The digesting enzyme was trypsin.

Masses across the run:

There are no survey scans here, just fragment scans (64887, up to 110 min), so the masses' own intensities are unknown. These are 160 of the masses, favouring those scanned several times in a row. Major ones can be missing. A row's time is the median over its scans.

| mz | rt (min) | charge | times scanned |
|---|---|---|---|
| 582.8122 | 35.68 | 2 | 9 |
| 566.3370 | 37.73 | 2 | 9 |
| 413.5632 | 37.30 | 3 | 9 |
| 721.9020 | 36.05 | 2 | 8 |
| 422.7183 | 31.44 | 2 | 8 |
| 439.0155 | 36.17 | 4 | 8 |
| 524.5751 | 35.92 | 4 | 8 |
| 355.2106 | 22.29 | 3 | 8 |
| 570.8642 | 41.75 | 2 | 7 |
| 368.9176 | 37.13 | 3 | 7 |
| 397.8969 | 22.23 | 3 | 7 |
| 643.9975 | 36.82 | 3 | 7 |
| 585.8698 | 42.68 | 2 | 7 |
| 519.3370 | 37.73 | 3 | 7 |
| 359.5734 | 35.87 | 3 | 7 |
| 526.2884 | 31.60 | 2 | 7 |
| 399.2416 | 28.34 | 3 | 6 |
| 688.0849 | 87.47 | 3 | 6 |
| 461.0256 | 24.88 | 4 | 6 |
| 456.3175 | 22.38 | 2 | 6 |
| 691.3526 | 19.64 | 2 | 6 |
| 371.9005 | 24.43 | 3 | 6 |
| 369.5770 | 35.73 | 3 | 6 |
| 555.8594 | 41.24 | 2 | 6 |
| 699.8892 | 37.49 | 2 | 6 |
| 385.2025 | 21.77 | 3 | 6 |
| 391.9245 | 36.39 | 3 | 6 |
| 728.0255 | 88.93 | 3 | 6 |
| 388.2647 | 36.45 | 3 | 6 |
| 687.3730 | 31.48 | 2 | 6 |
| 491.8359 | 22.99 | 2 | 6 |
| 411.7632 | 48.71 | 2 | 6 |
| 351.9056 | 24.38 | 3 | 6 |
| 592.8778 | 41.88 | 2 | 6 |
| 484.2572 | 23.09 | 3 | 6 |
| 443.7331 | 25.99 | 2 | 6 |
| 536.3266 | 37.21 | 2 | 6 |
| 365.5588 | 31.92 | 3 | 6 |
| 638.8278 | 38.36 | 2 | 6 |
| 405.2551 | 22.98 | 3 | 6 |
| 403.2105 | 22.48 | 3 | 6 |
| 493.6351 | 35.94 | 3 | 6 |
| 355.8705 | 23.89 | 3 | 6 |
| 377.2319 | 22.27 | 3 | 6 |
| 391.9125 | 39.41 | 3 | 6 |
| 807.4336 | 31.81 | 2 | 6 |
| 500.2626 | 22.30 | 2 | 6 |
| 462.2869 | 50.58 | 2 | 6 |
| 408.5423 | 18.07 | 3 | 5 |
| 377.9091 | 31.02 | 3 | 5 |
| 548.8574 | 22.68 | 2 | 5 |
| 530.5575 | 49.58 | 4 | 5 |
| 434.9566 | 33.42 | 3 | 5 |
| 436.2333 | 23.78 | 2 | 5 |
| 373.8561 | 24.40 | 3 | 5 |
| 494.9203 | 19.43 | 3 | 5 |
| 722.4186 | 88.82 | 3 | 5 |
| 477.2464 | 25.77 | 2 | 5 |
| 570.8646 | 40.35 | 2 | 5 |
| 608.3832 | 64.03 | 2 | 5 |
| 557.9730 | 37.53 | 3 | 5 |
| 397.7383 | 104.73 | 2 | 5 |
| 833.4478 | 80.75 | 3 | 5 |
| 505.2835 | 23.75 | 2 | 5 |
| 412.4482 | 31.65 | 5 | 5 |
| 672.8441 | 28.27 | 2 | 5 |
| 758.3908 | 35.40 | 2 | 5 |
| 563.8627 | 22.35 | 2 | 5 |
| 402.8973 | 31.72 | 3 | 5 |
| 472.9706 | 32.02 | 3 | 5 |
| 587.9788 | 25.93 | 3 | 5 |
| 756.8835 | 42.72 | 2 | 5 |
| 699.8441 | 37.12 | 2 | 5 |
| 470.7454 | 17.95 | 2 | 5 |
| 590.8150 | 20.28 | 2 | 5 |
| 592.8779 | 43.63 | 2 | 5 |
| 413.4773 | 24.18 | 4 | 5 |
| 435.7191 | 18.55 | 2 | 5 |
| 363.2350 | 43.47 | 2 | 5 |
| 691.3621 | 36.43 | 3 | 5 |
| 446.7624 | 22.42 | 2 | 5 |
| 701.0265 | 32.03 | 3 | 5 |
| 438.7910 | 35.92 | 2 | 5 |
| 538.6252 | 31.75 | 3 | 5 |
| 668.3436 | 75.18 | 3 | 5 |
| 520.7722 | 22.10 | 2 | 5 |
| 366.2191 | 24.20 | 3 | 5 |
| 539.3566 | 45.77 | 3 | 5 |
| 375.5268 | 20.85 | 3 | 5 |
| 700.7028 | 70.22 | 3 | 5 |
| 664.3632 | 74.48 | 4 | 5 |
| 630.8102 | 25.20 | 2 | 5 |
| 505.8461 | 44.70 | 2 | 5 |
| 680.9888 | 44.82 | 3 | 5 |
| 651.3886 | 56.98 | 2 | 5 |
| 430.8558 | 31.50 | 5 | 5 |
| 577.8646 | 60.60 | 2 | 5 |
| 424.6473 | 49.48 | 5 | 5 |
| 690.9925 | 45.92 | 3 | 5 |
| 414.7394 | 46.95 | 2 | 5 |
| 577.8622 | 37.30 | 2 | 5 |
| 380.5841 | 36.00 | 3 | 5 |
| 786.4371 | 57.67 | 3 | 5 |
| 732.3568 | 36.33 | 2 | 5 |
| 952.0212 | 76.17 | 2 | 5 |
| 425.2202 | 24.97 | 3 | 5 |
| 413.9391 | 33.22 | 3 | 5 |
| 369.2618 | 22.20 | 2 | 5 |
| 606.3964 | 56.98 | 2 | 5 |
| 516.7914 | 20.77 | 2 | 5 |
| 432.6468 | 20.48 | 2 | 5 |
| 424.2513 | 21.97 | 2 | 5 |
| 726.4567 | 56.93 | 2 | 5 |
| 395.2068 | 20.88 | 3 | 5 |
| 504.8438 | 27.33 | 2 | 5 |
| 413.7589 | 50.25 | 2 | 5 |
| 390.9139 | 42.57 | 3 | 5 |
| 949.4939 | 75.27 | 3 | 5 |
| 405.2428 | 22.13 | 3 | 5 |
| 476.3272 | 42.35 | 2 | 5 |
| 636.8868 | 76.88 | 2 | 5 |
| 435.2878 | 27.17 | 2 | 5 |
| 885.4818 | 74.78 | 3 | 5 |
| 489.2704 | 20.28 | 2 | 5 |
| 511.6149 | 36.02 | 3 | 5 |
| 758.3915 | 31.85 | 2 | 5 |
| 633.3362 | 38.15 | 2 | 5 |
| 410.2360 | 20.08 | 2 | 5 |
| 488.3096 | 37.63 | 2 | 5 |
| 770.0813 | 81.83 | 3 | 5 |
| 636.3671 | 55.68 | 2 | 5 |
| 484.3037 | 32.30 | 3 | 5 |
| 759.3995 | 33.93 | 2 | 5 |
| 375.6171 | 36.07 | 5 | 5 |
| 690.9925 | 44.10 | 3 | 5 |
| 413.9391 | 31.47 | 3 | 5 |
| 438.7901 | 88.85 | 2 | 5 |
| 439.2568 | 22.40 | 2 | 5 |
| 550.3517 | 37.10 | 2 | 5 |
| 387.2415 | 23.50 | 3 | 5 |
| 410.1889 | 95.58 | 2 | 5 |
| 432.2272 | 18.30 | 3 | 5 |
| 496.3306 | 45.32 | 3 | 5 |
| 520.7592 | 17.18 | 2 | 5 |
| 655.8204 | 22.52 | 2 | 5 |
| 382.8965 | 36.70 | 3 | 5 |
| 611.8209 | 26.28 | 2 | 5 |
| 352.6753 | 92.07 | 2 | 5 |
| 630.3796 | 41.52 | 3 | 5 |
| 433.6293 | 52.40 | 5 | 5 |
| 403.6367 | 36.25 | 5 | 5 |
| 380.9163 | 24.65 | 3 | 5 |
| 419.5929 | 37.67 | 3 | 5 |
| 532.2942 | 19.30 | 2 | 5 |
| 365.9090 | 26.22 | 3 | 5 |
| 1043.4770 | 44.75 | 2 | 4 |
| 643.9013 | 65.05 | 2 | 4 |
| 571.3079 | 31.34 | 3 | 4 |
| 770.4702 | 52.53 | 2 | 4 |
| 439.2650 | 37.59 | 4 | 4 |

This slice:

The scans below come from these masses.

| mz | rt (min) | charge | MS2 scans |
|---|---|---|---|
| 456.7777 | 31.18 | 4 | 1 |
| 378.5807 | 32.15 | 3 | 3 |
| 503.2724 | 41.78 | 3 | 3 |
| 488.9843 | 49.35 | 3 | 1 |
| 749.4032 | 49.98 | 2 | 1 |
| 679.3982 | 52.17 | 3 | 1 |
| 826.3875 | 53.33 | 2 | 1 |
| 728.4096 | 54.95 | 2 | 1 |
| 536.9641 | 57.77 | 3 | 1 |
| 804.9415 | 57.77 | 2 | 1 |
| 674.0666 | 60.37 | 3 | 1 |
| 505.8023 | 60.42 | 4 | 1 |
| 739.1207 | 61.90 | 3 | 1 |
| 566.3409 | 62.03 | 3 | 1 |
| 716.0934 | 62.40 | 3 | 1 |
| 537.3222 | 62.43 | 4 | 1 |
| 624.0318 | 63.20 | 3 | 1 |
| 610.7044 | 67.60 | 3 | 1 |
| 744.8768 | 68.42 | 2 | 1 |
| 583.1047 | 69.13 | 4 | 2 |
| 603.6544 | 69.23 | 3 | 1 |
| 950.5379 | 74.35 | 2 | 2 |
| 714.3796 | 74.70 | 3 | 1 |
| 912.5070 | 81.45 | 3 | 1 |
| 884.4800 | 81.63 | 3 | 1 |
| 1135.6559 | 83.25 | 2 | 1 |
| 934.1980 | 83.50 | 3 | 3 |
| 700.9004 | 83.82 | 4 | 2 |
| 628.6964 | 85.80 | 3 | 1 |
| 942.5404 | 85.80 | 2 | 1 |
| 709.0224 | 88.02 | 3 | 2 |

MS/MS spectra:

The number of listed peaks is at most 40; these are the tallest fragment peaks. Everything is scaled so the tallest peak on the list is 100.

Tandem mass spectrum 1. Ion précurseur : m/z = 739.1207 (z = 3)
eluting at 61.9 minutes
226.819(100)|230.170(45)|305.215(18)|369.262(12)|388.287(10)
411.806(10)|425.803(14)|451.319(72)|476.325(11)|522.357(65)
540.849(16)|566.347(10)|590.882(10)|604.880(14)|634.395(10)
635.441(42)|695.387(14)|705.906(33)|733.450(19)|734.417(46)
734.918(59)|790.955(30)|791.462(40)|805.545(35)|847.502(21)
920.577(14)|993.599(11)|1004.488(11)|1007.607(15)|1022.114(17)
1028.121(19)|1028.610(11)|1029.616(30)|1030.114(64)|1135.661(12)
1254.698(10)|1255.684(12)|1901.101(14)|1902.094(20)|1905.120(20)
Shortlist:
#1 (+304.21)-K(+304.21)ITEQSDGLLAK(+304.21): almost certain, 99%
Peak annotations:
  305.215 intact tag
  369.262 b1++
  425.803 b2++
  451.319 y1
  476.325 b3++
  522.357 y2
  540.849 b4++
  604.880 b5++
  635.441 y3
  705.906 b7++
  733.450 precursor-NH3+++
  734.417 b8++
  734.918 b8++ isotope
  790.955 b9++
  791.462 b9++ isotope
  805.545 y5
  847.502 b10++
  920.577 y6
  1007.607 y7
  1135.661 y8

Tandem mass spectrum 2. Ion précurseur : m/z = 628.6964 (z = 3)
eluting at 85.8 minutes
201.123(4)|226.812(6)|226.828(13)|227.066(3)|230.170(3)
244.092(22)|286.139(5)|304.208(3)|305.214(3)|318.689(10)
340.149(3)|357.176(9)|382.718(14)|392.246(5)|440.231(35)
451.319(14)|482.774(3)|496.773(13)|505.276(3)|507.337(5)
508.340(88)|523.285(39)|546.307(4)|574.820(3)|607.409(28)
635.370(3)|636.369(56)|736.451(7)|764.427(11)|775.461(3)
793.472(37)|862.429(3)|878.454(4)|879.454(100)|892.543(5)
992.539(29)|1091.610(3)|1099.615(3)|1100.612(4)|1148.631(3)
Shortlist:
#1 (+304.21)-SMIQDLVGEVGK(+304.21): almost certain, 99%
Peak annotations:
  244.092 int(QD)
  286.139 int(VGE)
  304.208 y3++
  305.214 intact tag
  357.176 int(IQD)
  392.246 b1
  451.319 y1
  505.276 b2-H2O
  508.340 y2
  523.285 b2
  607.409 y3
  636.369 b3
  736.451 y4
  764.427 b4
  775.461 y5-H2O
  793.472 y5
  862.429 b5-NH3
  879.454 b5
  892.543 y6
  992.539 b6
  1091.610 b7
  1148.631 b8

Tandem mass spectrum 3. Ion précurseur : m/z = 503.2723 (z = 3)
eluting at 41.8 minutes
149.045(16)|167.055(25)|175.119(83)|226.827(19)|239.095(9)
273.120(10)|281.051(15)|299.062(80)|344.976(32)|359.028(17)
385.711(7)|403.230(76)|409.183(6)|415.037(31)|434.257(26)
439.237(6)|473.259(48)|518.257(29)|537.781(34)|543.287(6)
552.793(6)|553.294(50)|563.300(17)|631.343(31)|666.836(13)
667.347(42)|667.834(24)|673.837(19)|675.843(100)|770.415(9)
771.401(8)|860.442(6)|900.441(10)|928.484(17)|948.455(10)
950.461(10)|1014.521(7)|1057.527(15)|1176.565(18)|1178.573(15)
Shortlist:
#1 (+304.21)-EEGTRLDLDR: almost certain, 99%
Peak annotations:
  175.119 y1
  273.120 y2-NH3
  385.711 y6-NH3++
  403.230 y3
  434.257 b1
  439.237 b5++
  473.259 y8++
  518.257 y4
  537.781 y9++
  553.294 b7++
  563.300 b2
  631.343 y5
  667.347 b9++
  770.415 y6-NH3
  860.442 b5-NH3
  928.484 y8-NH3
  1057.527 y9-NH3

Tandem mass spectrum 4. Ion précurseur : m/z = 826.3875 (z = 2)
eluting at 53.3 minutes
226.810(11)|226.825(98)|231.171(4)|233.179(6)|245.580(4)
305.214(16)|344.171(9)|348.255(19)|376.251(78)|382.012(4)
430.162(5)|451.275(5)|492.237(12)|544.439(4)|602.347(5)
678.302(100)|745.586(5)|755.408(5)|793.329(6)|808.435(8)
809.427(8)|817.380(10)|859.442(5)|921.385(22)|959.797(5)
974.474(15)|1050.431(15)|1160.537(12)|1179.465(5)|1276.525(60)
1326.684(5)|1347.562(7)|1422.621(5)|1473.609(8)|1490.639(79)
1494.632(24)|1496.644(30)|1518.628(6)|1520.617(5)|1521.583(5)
Shortlist:
#1 (+304.21)-APEEGADGEMWR: almost certain, 99%
Peak annotations:
  305.214 intact tag
  344.171 y2-NH3
  348.255 a1
  376.251 b1
  492.237 y3
  602.347 b3
  678.302 y5
  793.329 y6
  817.380 precursor-H2O++
  859.442 b6
  921.385 y8
  974.474 b7
  1050.431 y9
  1160.537 b9
  1179.465 y10
  1276.525 y11

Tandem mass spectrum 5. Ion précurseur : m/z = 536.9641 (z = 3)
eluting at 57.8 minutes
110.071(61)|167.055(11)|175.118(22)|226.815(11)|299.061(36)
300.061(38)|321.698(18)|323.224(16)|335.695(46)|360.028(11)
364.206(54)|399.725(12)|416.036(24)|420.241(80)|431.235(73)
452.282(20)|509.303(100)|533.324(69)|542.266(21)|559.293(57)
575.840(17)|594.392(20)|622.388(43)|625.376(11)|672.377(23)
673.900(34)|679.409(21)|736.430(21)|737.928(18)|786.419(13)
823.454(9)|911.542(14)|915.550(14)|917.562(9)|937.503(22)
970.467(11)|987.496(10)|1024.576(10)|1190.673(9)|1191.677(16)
Shortlist:
#1 (+304.21)-FGIGGSNLQGAQR: almost certain, 99%
Peak annotations:
  175.118 y1
  431.235 y4
  452.282 b1
  509.303 b2
  542.266 y5-NH3
  559.293 y5
  594.392 a3
  622.388 b3
  672.377 y6
  679.409 b4
  736.430 b5
  786.419 y7
  823.454 b6
  937.503 b7
  970.467 y10-NH3
  987.496 y10

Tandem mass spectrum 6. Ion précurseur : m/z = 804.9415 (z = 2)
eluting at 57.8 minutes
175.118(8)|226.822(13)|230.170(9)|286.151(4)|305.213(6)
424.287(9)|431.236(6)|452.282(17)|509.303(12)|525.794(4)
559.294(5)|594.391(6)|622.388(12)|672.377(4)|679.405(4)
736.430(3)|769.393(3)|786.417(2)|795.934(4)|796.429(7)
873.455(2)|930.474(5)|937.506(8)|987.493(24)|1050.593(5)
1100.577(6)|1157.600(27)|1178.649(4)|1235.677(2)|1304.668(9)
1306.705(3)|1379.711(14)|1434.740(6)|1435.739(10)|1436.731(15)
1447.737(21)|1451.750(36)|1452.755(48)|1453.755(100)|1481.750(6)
Same neutral mass as scan 5, at another charge and at about the same time. The peaks in common include that scan's b5, b7, y1, y4, y5, y6, y7 and y10.
Shortlist:
#1 (+304.21)-FGIGGSNLQGAQR: almost certain, 99%
Peak annotations:
  175.118 y1
  286.151 y2-NH3
  305.213 intact tag
  424.287 a1
  431.236 y4
  452.282 b1
  509.303 b2
  559.294 y5
  594.391 a3
  622.388 b3
  672.377 y6
  679.405 b4
  736.430 b5
  769.393 y7-NH3
  786.417 y7
  795.934 precursor-H2O++
  796.429 precursor-NH3++
  873.455 y8
  930.474 y9
  937.506 b7
  987.493 y10
  1050.593 b8
  1100.577 y11
  1157.600 y12
  1178.649 b9
  1235.677 b10
  1306.705 b11

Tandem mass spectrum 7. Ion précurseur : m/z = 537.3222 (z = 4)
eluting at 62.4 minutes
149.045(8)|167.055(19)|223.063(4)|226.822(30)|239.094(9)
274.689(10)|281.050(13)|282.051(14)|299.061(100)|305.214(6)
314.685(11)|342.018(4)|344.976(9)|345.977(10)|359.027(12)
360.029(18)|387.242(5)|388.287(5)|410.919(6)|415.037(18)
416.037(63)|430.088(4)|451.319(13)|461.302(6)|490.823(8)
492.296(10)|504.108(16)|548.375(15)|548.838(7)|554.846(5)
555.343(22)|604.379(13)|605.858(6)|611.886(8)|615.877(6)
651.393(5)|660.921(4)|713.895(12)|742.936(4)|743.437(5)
Shortlist:
#1 (+304.21)-GVSK(+304.21)EIFDNPK(+304.21): almost certain, 99%
Peak annotations:
  274.689 y2++
  305.214 intact tag
  451.319 y1
  461.302 b2
  490.823 b4++
  548.375 y2
  555.343 b5++
  611.886 b6++
  742.936 b8++
  743.437 b8++ isotope

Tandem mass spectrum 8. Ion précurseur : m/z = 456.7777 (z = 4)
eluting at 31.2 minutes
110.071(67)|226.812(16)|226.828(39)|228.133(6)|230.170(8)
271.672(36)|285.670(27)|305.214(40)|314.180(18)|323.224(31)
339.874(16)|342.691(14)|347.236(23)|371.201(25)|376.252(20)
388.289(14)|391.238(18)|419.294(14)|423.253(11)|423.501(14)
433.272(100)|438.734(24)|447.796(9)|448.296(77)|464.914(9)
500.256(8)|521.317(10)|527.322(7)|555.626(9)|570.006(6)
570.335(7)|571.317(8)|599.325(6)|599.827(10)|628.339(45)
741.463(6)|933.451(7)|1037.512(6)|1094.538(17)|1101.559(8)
Shortlist: unidentified

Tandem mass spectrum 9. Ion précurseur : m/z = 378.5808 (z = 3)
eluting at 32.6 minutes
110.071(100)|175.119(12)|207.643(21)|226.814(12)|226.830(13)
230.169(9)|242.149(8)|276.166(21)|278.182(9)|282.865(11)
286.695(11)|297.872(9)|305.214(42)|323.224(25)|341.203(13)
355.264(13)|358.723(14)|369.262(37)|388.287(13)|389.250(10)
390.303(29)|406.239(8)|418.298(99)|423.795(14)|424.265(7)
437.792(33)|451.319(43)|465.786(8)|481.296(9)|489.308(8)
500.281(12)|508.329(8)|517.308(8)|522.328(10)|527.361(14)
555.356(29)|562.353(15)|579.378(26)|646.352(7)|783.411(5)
Shortlist: unknown

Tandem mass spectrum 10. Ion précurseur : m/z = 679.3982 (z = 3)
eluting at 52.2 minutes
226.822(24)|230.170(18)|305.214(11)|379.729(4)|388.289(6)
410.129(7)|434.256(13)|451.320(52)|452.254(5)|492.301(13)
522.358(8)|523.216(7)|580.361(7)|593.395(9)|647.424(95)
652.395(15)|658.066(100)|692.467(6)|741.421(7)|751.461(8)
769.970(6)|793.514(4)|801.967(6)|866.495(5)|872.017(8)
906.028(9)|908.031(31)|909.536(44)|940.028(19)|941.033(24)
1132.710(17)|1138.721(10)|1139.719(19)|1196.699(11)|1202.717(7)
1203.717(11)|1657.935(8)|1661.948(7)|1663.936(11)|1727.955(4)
Shortlist:
#1 (+304.21)-EPARPM(+15.99)VAIVGGSK(+304.21): highly likely, 90%
Peak annotations:
  305.214 intact tag
  379.729 b4++
  434.256 b1
  451.320 y1
  652.395 y4
  658.066 precursor-CH4SO+++
  741.421 b4-NH3
  751.461 y5
  769.970 y13-CH4SO++
  801.967 y13++

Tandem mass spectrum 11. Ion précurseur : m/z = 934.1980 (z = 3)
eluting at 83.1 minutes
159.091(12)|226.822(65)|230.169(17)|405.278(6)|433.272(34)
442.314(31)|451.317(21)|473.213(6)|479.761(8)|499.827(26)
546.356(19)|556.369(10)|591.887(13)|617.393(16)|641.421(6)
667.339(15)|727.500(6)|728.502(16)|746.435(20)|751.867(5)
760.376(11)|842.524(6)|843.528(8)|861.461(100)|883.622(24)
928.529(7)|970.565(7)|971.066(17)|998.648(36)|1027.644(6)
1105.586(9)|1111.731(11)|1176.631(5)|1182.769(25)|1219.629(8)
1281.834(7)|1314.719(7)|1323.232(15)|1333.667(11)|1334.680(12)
Shortlist:
#1 (+304.21)-QLAEDPFNNWVALN(+0.98)K(+304.21)K(+304.21): almost certain, 99%
Peak annotations:
  159.091 immonium W
  405.278 a1
  433.272 b1
  442.314 y2++
  451.317 y1
  473.213 int(PFNN)
  499.827 y3++
  546.356 b2
  556.369 y4++
  591.887 y5++
  617.393 b3
  641.421 y6++
  746.435 b4
  861.461 b5
  883.622 y2
  928.529 precursor-NH3+++
  970.565 y11++
  971.066 y11++ isotope
  998.648 y3
  1105.586 b7
  1111.731 y4
  1182.769 y5
  1219.629 b8
  1281.834 y6
  1333.667 b9
  1334.680 b9 isotope

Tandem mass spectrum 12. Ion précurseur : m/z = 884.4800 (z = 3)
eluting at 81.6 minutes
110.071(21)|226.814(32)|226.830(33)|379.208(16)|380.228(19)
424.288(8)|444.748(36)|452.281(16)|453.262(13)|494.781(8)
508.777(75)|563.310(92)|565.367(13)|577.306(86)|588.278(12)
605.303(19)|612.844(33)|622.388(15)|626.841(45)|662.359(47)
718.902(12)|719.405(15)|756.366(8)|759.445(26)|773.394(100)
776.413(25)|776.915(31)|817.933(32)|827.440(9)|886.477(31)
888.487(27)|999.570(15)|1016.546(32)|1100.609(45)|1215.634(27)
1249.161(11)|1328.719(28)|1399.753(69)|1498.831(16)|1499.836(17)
Shortlist:
#1 (+304.21)-FIGHEQHVALDTLLPAPEFGR: almost certain, 99%
Peak annotations:
  110.071 immonium H
  379.208 y3
  380.228 b4++
  424.288 a1
  444.748 b5++
  452.281 b1
  508.777 b6++
  565.367 b2
  577.306 b7++
  588.278 y5-NH3
  605.303 y5
  622.388 b3
  626.841 b8++
  662.359 b9++
  718.902 b10++
  719.405 b10++ isotope
  756.366 y7-NH3
  759.445 b4
  773.394 y7
  776.413 b11++
  776.915 b11++ isotope
  817.933 b12-H2O++
  886.477 y8
  888.487 b5
  999.570 y9
  1016.546 b6
  1100.609 y10
  1215.634 y11
  1328.719 y12
  1399.753 y13
  1498.831 y14
  1499.836 y14 isotope

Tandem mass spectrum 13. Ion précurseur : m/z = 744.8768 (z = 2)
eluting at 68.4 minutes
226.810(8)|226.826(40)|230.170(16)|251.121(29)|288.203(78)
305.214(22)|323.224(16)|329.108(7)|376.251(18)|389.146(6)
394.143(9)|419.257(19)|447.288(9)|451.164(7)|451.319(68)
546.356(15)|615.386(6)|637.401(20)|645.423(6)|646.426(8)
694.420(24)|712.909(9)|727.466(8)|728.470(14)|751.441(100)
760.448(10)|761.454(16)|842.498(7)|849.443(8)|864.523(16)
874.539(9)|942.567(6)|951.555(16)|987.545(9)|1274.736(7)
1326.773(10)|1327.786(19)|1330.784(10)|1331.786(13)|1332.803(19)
Shortlist:
#1 MFDGSSIGGWK(+304.21): almost certain, 99%
Peak annotations:
  251.121 a2
  305.214 intact tag
  394.143 b3
  451.164 b4
  451.319 y1
  637.401 y2
  694.420 y3
  751.441 y4
  864.523 y5
  951.555 y6

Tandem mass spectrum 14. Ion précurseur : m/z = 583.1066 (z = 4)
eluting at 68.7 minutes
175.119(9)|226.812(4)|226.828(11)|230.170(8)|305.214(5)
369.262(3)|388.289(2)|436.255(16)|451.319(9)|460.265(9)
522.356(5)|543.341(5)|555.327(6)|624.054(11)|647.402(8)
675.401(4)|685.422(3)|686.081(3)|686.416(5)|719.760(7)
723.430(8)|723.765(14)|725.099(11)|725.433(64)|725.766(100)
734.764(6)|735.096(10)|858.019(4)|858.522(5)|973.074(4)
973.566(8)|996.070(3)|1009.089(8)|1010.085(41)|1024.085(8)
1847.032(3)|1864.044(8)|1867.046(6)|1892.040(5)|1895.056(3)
Shortlist:
#1 (+304.21)-K(+304.21)SIEK(+304.21)ELEWVR: highly likely, 90%
Peak annotations:
  175.119 y1
  305.214 intact tag
  369.262 b1++
  460.265 y3
  543.341 b6+++
  624.054 b8+++
  686.081 b9+++
  686.416 b9+++ isotope

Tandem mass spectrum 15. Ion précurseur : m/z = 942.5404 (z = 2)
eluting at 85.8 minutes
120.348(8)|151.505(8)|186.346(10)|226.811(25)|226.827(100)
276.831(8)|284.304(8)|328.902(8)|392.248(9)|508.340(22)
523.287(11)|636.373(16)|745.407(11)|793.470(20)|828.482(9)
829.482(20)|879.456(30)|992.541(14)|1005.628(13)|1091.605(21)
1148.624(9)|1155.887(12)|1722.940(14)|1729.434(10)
Same neutral mass as scan 2, at another charge and at about the same time. The peaks in common include that scan's b2, b3, b5, b6, b7, b8, y2 and y5.
Shortlist:
#1 (+304.21)-SMIQDLVGEVGK(+304.21): almost certain, 99%
Peak annotations:
  392.248 b1
  508.340 y2
  523.287 b2
  636.373 b3
  793.470 y5
  879.456 b5
  992.541 b6
  1005.628 y7
  1091.605 b7
  1148.624 b8

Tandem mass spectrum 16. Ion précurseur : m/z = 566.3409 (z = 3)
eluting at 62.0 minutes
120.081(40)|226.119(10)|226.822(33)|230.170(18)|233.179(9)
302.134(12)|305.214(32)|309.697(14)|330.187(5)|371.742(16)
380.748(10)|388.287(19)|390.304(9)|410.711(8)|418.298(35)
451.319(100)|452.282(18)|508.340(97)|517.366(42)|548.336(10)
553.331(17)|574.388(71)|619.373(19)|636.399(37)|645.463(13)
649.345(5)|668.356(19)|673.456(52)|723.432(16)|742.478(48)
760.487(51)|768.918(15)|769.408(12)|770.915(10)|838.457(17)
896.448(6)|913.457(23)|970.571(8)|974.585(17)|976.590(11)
Shortlist:
#1 (+304.21)-LVGVSVDSQGK(+304.21): almost certain, 99%
Peak annotations:
  302.134 int(SVD)
  305.214 intact tag
  390.304 a1
  418.298 b1
  451.319 y1
  508.340 y2
  517.366 b2
  574.388 b3
  619.373 y3-NH3
  636.399 y3
  645.463 a4
  673.456 b4
  723.432 y4
  742.478 b5-H2O
  760.487 b5
  838.457 y5
  974.585 b7

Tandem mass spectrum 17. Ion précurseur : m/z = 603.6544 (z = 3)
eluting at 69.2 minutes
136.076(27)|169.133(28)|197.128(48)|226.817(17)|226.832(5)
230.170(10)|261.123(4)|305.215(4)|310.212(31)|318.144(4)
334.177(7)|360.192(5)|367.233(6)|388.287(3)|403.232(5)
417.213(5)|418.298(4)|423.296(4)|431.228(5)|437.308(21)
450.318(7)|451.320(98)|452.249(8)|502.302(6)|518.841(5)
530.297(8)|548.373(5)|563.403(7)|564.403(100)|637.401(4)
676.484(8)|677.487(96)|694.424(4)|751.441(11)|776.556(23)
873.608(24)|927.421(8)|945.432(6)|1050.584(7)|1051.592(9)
Compared with scan 13, this peptide measures about 320.20 Da heavier. Recurring here: that scan's y1, y2, y3 and y4.
Shortlist:
#1 (+304.21)-M(+15.99)FDGSSIGGWK(+304.21): almost certain, 99%
Peak annotations:
  305.215 intact tag
  451.320 y1
  452.249 b1
  637.401 y2
  694.424 y3
  751.441 y4
  927.421 b6-H2O
  945.432 b6

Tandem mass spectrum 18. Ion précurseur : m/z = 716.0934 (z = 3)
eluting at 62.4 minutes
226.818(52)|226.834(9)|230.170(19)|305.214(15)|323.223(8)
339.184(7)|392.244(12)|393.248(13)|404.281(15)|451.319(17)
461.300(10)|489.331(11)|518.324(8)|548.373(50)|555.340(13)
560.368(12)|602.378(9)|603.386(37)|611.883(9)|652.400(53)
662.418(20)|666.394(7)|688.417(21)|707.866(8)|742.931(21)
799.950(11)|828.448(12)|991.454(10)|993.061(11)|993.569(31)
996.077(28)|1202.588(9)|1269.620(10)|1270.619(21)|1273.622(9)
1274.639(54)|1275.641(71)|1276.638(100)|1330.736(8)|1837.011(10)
The same neutral mass as scan 7, at another charge and at about the same time. The peaks in common include that scan's b2, b5++, b6++, b8++, y1 and y2.
Shortlist:
#1 (+304.21)-GVSK(+304.21)EIFDNPK(+304.21): almost certain, 98%
Peak annotations:
  305.214 intact tag
  451.319 y1
  461.300 b2
  548.373 y2
  555.340 b5++
  611.883 b6++
  662.418 y3
  742.931 b8++
  799.950 b9++

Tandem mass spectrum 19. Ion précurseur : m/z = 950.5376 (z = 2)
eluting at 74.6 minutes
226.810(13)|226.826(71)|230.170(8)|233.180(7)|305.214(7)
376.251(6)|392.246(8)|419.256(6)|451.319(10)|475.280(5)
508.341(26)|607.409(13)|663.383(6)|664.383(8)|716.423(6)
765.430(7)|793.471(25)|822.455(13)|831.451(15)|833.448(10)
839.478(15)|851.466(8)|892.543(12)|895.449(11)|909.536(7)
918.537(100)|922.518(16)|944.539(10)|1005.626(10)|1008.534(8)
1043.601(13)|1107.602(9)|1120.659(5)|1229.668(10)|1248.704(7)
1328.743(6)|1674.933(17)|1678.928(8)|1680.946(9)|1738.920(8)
Relative to scan 2, the neutral mass is about 15.99 Da heavier. Shared peaks include scan 2's b1, y1, y2, y3, y5 and y6. Shifted by that mass: that scan's b5 to 895.449, b6 to 1008.534, b7 to 1107.602.
Shortlist:
#1 (+304.21)-SM(+15.99)IQDLVGEVGK(+304.21): almost certain, 99%
Peak annotations:
  305.214 intact tag
  392.246 b1
  451.319 y1
  475.280 b2-CH4SO
  508.341 y2
  607.409 y3
  716.423 b4-CH4SO
  793.471 y5
  831.451 b5-CH4SO
  892.543 y6
  895.449 b5
  918.537 precursor-CH4SO++
  944.539 b6-CH4SO
  1005.626 y7
  1008.534 b6
  1043.601 b7-CH4SO
  1107.602 b7
  1120.659 y8
  1229.668 b9-CH4SO
  1248.704 y9
  1328.743 b10-CH4SO

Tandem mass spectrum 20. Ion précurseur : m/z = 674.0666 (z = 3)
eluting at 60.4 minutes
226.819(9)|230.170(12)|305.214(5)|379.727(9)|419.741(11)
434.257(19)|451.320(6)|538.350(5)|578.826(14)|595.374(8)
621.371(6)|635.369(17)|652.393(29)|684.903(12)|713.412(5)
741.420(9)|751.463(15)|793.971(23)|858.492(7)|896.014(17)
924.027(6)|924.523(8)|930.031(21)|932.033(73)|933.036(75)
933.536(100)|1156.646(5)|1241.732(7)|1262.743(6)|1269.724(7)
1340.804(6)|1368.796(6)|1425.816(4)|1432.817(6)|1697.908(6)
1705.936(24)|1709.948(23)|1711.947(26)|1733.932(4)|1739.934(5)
Compared with scan 10, the neutral mass is about 15.99 Da lighter. Recurring here: that scan's b1, b4++, y1, y4 and y5. Shifted by that mass, divided by the ion's charge: scan 10's y13++ to 793.971.
Shortlist:
#1 (+304.21)-EPARPMVAIVGGSK(+304.21): almost certain, 99%
Peak annotations:
  305.214 intact tag
  379.727 b4++
  419.741 b5-NH3++
  434.257 b1
  451.320 y1
  538.350 y2
  578.826 b8++
  595.374 y3
  635.369 b9++
  652.393 y4
  684.903 b10++
  713.412 b11++
  741.420 b4-NH3
  751.463 y5
  793.971 y13++
  1156.646 b8
  1241.732 a9
  1262.743 y10
  1269.724 b9
  1340.804 a10
  1368.796 b10
  1425.816 b11

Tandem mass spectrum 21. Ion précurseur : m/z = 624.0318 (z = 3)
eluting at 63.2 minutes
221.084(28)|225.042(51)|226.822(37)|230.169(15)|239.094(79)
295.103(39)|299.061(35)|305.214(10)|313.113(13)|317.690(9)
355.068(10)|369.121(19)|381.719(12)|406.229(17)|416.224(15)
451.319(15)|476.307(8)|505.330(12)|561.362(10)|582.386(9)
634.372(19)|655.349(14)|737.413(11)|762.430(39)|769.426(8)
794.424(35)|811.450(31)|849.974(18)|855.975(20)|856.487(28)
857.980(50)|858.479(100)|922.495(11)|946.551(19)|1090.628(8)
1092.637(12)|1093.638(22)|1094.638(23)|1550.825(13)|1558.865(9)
Shortlist:
#1 (+304.21)-SLEQLAIPAARPGSR: highly likely, 90%
Peak annotations:
  305.214 intact tag
  406.229 y8++
  416.224 y4
  505.330 b2
  634.372 b3
  762.430 b4
  794.424 y8-NH3
  811.450 y8
  858.479 b5-NH3
  946.551 b6

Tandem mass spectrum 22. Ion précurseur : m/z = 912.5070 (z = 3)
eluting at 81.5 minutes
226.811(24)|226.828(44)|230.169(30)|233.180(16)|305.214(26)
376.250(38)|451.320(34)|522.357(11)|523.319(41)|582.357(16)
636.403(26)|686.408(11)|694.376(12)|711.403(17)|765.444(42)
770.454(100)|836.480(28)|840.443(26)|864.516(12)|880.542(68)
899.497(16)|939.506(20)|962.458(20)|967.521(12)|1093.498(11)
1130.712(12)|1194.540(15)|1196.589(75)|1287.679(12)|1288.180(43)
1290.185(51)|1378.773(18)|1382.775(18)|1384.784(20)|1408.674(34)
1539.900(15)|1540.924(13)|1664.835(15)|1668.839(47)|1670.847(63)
Shortlist:
#1 (+304.21)-AFLEAMNDPAK(+304.21)VEEMK(+304.21): highly likely, 90%
Peak annotations:
  305.214 intact tag
  376.250 b1
  451.320 y1
  523.319 b2
  582.357 y2
  636.403 b3
  686.408 y6++
  694.376 y3-NH3
  711.403 y3
  765.444 b4
  770.454 y8++
  836.480 b5
  840.443 y4
  939.506 y5
  967.521 b6
  1196.589 b8
  1539.900 y8
Likely interfering peptide: (+304.21)-LTLTMPETMSIER, 2+, precursor 913.49. Ions: b5 864.516, y8 962.458, y9 1093.498, y10 1194.540, y12 1408.674

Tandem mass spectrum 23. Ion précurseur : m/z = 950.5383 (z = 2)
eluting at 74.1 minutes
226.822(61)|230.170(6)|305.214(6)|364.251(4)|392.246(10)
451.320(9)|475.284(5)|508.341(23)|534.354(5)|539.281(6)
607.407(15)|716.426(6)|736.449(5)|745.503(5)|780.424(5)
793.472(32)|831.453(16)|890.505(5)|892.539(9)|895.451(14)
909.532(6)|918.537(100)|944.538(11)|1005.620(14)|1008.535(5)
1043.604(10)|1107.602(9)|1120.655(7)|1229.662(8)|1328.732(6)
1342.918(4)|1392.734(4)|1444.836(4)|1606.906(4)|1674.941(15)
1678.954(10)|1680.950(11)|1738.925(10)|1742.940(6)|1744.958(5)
Same precursor as scan 19. The peaks in common include that scan's b7, y1, y2, y3, y5, y6, y7 and y8.
Shortlist:
#1 (+304.21)-SM(+15.99)IQDLVGEVGK(+304.21): almost certain, 99%
Peak annotations:
  305.214 intact tag
  364.251 a1
  392.246 b1
  451.320 y1
  475.284 b2-CH4SO
  508.341 y2
  539.281 b2
  607.407 y3
  716.426 b4-CH4SO
  736.449 y4
  780.424 b4
  793.472 y5
  831.453 b5-CH4SO
  892.539 y6
  895.451 b5
  918.537 precursor-CH4SO++
  944.538 b6-CH4SO
  1005.620 y7
  1008.535 b6
  1043.604 b7-CH4SO
  1107.602 b7
  1120.655 y8
  1229.662 b9-CH4SO
  1328.732 b10-CH4SO
  1392.734 b10
  1444.836 y11-CH4SO

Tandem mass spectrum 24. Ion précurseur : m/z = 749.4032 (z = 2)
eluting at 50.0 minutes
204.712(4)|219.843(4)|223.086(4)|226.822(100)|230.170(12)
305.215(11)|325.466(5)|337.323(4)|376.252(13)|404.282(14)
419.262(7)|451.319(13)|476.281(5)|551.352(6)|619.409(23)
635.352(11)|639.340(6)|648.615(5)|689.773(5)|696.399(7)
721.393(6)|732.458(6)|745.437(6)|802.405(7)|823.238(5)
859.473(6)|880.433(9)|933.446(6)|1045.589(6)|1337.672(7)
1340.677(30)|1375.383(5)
Shortlist:
#1 (+304.21)-NGYYMNK(+304.21): almost certain, 99%
Peak annotations:
  305.215 intact tag
  419.262 b1
  451.319 y1
  476.281 b2
  639.340 b3
  696.399 y3
  802.405 b4
  859.473 y4
  933.446 b5

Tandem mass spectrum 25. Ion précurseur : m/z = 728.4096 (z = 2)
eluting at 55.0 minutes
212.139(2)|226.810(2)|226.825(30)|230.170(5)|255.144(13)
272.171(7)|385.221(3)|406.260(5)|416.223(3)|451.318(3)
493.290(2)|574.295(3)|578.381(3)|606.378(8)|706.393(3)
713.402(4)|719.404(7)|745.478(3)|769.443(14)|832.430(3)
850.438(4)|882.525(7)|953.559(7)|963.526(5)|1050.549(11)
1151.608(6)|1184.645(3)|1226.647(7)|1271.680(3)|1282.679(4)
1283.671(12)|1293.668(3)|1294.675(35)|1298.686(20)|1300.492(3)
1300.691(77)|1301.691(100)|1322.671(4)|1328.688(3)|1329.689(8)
Shortlist:
#1 (+304.21)-TSLYLASGSPR: almost certain, 99%
Peak annotations:
  255.144 y2-NH3
  272.171 y2
  406.260 b1
  416.223 y4
  493.290 b2
  574.295 y6
  578.381 a3
  606.378 b3
  719.404 precursor-H2O++
  769.443 b4
  832.430 y8-H2O
  850.438 y8
  882.525 b5
  953.559 b6
  963.526 y9
  1050.549 y10
  1184.645 b9

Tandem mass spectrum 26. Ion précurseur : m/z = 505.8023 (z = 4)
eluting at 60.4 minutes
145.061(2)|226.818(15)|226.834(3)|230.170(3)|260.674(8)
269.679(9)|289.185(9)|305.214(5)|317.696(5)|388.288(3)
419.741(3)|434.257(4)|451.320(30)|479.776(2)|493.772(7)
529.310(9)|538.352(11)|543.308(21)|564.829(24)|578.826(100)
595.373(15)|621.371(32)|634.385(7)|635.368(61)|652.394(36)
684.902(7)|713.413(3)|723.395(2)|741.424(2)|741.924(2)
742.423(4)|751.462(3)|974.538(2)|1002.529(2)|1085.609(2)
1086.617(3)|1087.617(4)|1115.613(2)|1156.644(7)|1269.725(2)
Same neutral mass as scan 20, in a different charge state and at about the same time. Shared peaks include scan 20's b9++, b10++, b11++, y1, y2, y3, y4 and y5.
Shortlist:
#1 (+304.21)-EPARPMVAIVGGSK(+304.21): almost certain, 99%
Peak annotations:
  145.061 int(GS)
  260.674 y2-H2O++
  269.679 y2++
  289.185 y3-H2O++
  305.214 intact tag
  317.696 y4-H2O++
  419.741 b5-NH3++
  434.257 b1
  451.320 y1
  493.772 b6++
  538.352 y2
  543.308 b7++
  578.826 b8++
  595.373 y3
  634.385 y4-H2O
  635.368 b9++
  652.394 y4
  684.902 b10++
  713.413 b11++
  741.424 b4-NH3
  741.924 b12++
  742.423 b12++ isotope
  751.462 y5
  1085.609 b7
  1156.644 b8
  1269.725 b9

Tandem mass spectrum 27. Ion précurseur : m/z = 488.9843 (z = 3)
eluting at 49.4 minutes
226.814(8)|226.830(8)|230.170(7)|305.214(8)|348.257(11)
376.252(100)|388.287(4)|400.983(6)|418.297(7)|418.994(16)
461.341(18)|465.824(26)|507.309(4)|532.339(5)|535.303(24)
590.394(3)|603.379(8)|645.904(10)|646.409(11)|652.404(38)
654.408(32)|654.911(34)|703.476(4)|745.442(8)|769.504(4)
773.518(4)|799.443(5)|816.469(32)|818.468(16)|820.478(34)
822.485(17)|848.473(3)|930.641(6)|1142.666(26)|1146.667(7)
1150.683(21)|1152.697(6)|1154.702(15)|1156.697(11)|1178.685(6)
Shortlist:
#1 (+304.21)-TEPLLK(+304.21)R: highly likely, 85%
Peak annotations:
  305.214 intact tag
  465.824 y5++
  507.309 a2
  535.303 b2
  590.394 y2-NH3
  703.476 y3-NH3
  745.442 b4
  930.641 y5

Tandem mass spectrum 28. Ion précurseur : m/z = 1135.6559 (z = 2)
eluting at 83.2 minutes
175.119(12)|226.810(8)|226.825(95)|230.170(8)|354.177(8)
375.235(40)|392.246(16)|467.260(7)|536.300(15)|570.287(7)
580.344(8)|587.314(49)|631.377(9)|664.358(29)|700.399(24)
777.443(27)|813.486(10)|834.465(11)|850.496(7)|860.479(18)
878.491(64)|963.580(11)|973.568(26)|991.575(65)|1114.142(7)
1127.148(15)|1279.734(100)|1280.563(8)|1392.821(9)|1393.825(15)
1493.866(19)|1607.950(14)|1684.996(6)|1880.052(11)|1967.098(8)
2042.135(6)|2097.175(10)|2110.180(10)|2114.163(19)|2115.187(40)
Shortlist:
#1 (+304.21)-SGSQLTIPQQLILPDTVR: almost certain, 99%
Peak annotations:
  175.119 y1
  354.177 int(PQQ)
  375.235 y3
  392.246 b1
  467.260 int(IPQQ)
  536.300 b3
  570.287 y5-NH3
  580.344 int(PQQLI)
  587.314 y5
  664.358 b4
  700.399 y6
  777.443 b5
  813.486 y7
  850.496 a6
  860.479 b6-H2O
  878.491 b6
  963.580 a7
  973.568 b7-H2O
  991.575 b7
  1127.148 precursor-NH3++
  1279.734 y11
  1392.821 y12
  1393.825 y12 isotope
  1493.866 y13

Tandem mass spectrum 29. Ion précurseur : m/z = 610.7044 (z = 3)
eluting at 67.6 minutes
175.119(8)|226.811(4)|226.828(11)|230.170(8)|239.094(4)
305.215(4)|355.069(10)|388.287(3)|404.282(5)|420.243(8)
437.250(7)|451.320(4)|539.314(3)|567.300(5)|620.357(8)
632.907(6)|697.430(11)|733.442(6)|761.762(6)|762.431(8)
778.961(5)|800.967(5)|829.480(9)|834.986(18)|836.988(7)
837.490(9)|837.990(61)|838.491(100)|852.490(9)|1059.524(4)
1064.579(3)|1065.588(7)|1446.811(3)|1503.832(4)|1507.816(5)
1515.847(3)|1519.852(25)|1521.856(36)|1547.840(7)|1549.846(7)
Shortlist:
#1 (+304.21)-SVELVK(+304.21)EYVR: highly likely, 90%
Peak annotations:
  175.119 y1
  305.215 intact tag
  437.250 y3
  620.357 b3
  632.907 b6++
  697.430 b7++
  733.442 b4
  778.961 b8++

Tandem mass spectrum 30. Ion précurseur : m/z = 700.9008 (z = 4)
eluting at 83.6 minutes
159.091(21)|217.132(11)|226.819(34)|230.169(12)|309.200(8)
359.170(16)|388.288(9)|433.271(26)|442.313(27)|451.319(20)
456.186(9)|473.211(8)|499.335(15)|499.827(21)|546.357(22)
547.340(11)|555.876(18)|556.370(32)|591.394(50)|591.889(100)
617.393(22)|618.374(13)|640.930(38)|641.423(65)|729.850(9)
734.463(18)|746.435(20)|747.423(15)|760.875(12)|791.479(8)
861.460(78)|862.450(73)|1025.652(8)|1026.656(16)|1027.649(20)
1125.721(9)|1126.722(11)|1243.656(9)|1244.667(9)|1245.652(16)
Shortlist:
#1 (+304.21)-QLAEDPFNNWVALN(+0.98)K(+304.21)K(+304.21): about even, 40%
#2 (+304.21)-QLAEDPFNN(+0.98)WVALNK(+304.21)K(+304.21): less likely, 35%
#3 (+304.21)-QLAEDPFN(+0.98)NWVALNK(+304.21)K(+304.21): less likely, 10%
The site of the modification is ambiguous.
Peak annotations (best match):
  159.091 immonium W
  359.170 int(PFN)
  433.271 b1
  442.313 y2++
  451.319 y1
  473.211 int(PFNN)
  499.827 y3++
  546.357 b2
  556.370 y4++
  591.889 y5++
  617.393 b3
  641.423 y6++
  734.463 y7++
  746.435 b4
  791.479 y8++
  861.460 b5

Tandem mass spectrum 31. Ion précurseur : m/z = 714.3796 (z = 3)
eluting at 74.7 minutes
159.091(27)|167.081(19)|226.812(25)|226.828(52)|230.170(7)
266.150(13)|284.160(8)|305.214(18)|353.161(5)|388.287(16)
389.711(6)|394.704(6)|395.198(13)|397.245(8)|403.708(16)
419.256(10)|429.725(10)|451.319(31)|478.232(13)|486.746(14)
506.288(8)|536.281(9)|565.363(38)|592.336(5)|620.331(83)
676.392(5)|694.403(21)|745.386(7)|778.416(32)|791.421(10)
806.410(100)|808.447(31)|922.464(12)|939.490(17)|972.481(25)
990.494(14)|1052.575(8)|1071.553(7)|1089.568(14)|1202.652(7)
Shortlist:
#1 (+304.21)-NSNWPSVLMNENK(+304.21): almost certain, 99%
Peak annotations:
  159.091 immonium W
  266.150 int(PSV-H2O)
  284.160 int(PSV)
  305.214 intact tag
  397.245 int(PSVL)
  419.256 b1
  451.319 y1
  506.288 b2
  565.363 y2
  592.336 a3
  620.331 b3
  676.392 y3-H2O
  694.403 y3
  778.416 a4
  791.421 y4-NH3
  806.410 b4
  808.447 y4
  922.464 y5-NH3
  939.490 y5
  972.481 b6-H2O
  990.494 b6
  1052.575 y6
  1071.553 b7-H2O
  1089.568 b7
  1202.652 b8

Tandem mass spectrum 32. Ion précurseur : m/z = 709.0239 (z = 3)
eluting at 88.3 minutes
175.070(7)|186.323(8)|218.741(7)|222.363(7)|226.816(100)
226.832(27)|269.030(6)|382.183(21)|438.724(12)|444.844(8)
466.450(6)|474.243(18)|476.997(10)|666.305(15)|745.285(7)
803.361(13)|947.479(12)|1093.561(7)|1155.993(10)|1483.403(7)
Shortlist:
#1 (+304.21)-DMDPLAVLVSSANAM(+15.99)DR: about even, 60%
Peak annotations:
  666.305 b3
  803.361 y8-CH4SO
  947.479 b6

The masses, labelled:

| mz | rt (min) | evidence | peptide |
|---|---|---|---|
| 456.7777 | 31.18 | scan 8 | unknown |
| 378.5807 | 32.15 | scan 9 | unknown |
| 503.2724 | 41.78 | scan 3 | (+304.21)-EEGTRLDLDR |
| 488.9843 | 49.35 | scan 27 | (+304.21)-TEPLLK(+304.21)R |
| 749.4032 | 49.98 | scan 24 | (+304.21)-NGYYMNK(+304.21) |
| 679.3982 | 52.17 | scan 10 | (+304.21)-EPARPM(+15.99)VAIVGGSK(+304.21) |
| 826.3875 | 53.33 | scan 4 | (+304.21)-APEEGADGEMWR |
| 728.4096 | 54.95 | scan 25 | (+304.21)-TSLYLASGSPR |
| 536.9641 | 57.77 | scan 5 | (+304.21)-FGIGGSNLQGAQR |
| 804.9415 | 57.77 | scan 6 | (+304.21)-FGIGGSNLQGAQR |
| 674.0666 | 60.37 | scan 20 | (+304.21)-EPARPMVAIVGGSK(+304.21) |
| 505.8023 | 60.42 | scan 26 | (+304.21)-EPARPMVAIVGGSK(+304.21) |
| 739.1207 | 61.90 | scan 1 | (+304.21)-K(+304.21)ITEQSDGLLAK(+304.21) |
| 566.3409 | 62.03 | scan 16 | (+304.21)-LVGVSVDSQGK(+304.21) |
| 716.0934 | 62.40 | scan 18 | (+304.21)-GVSK(+304.21)EIFDNPK(+304.21) |
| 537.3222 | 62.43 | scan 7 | (+304.21)-GVSK(+304.21)EIFDNPK(+304.21) |
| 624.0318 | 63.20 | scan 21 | (+304.21)-SLEQLAIPAARPGSR |
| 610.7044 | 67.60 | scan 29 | (+304.21)-SVELVK(+304.21)EYVR |
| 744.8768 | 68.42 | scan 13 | MFDGSSIGGWK(+304.21) |
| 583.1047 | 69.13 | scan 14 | (+304.21)-K(+304.21)SIEK(+304.21)ELEWVR |
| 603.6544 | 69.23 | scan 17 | (+304.21)-M(+15.99)FDGSSIGGWK(+304.21) |
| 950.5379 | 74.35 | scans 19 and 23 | (+304.21)-SM(+15.99)IQDLVGEVGK(+304.21) |
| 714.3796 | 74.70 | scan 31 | (+304.21)-NSNWPSVLMNENK(+304.21) |
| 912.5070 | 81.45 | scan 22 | (+304.21)-AFLEAMNDPAK(+304.21)VEEMK(+304.21) |
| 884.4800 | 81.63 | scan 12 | (+304.21)-FIGHEQHVALDTLLPAPEFGR |
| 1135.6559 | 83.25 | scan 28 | (+304.21)-SGSQLTIPQQLILPDTVR |
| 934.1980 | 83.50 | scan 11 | (+304.21)-QLAEDPFNNWVALN(+0.98)K(+304.21)K(+304.21) |
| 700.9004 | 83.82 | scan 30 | (+304.21)-QLAEDPFNNWVALN(+0.98)K(+304.21)K(+304.21) (site uncertain) |
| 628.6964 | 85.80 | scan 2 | (+304.21)-SMIQDLVGEVGK(+304.21) |
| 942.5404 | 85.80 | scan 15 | (+304.21)-SMIQDLVGEVGK(+304.21) |
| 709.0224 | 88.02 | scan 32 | (+304.21)-DMDPLAVLVSSANAM(+15.99)DR (uncertain) |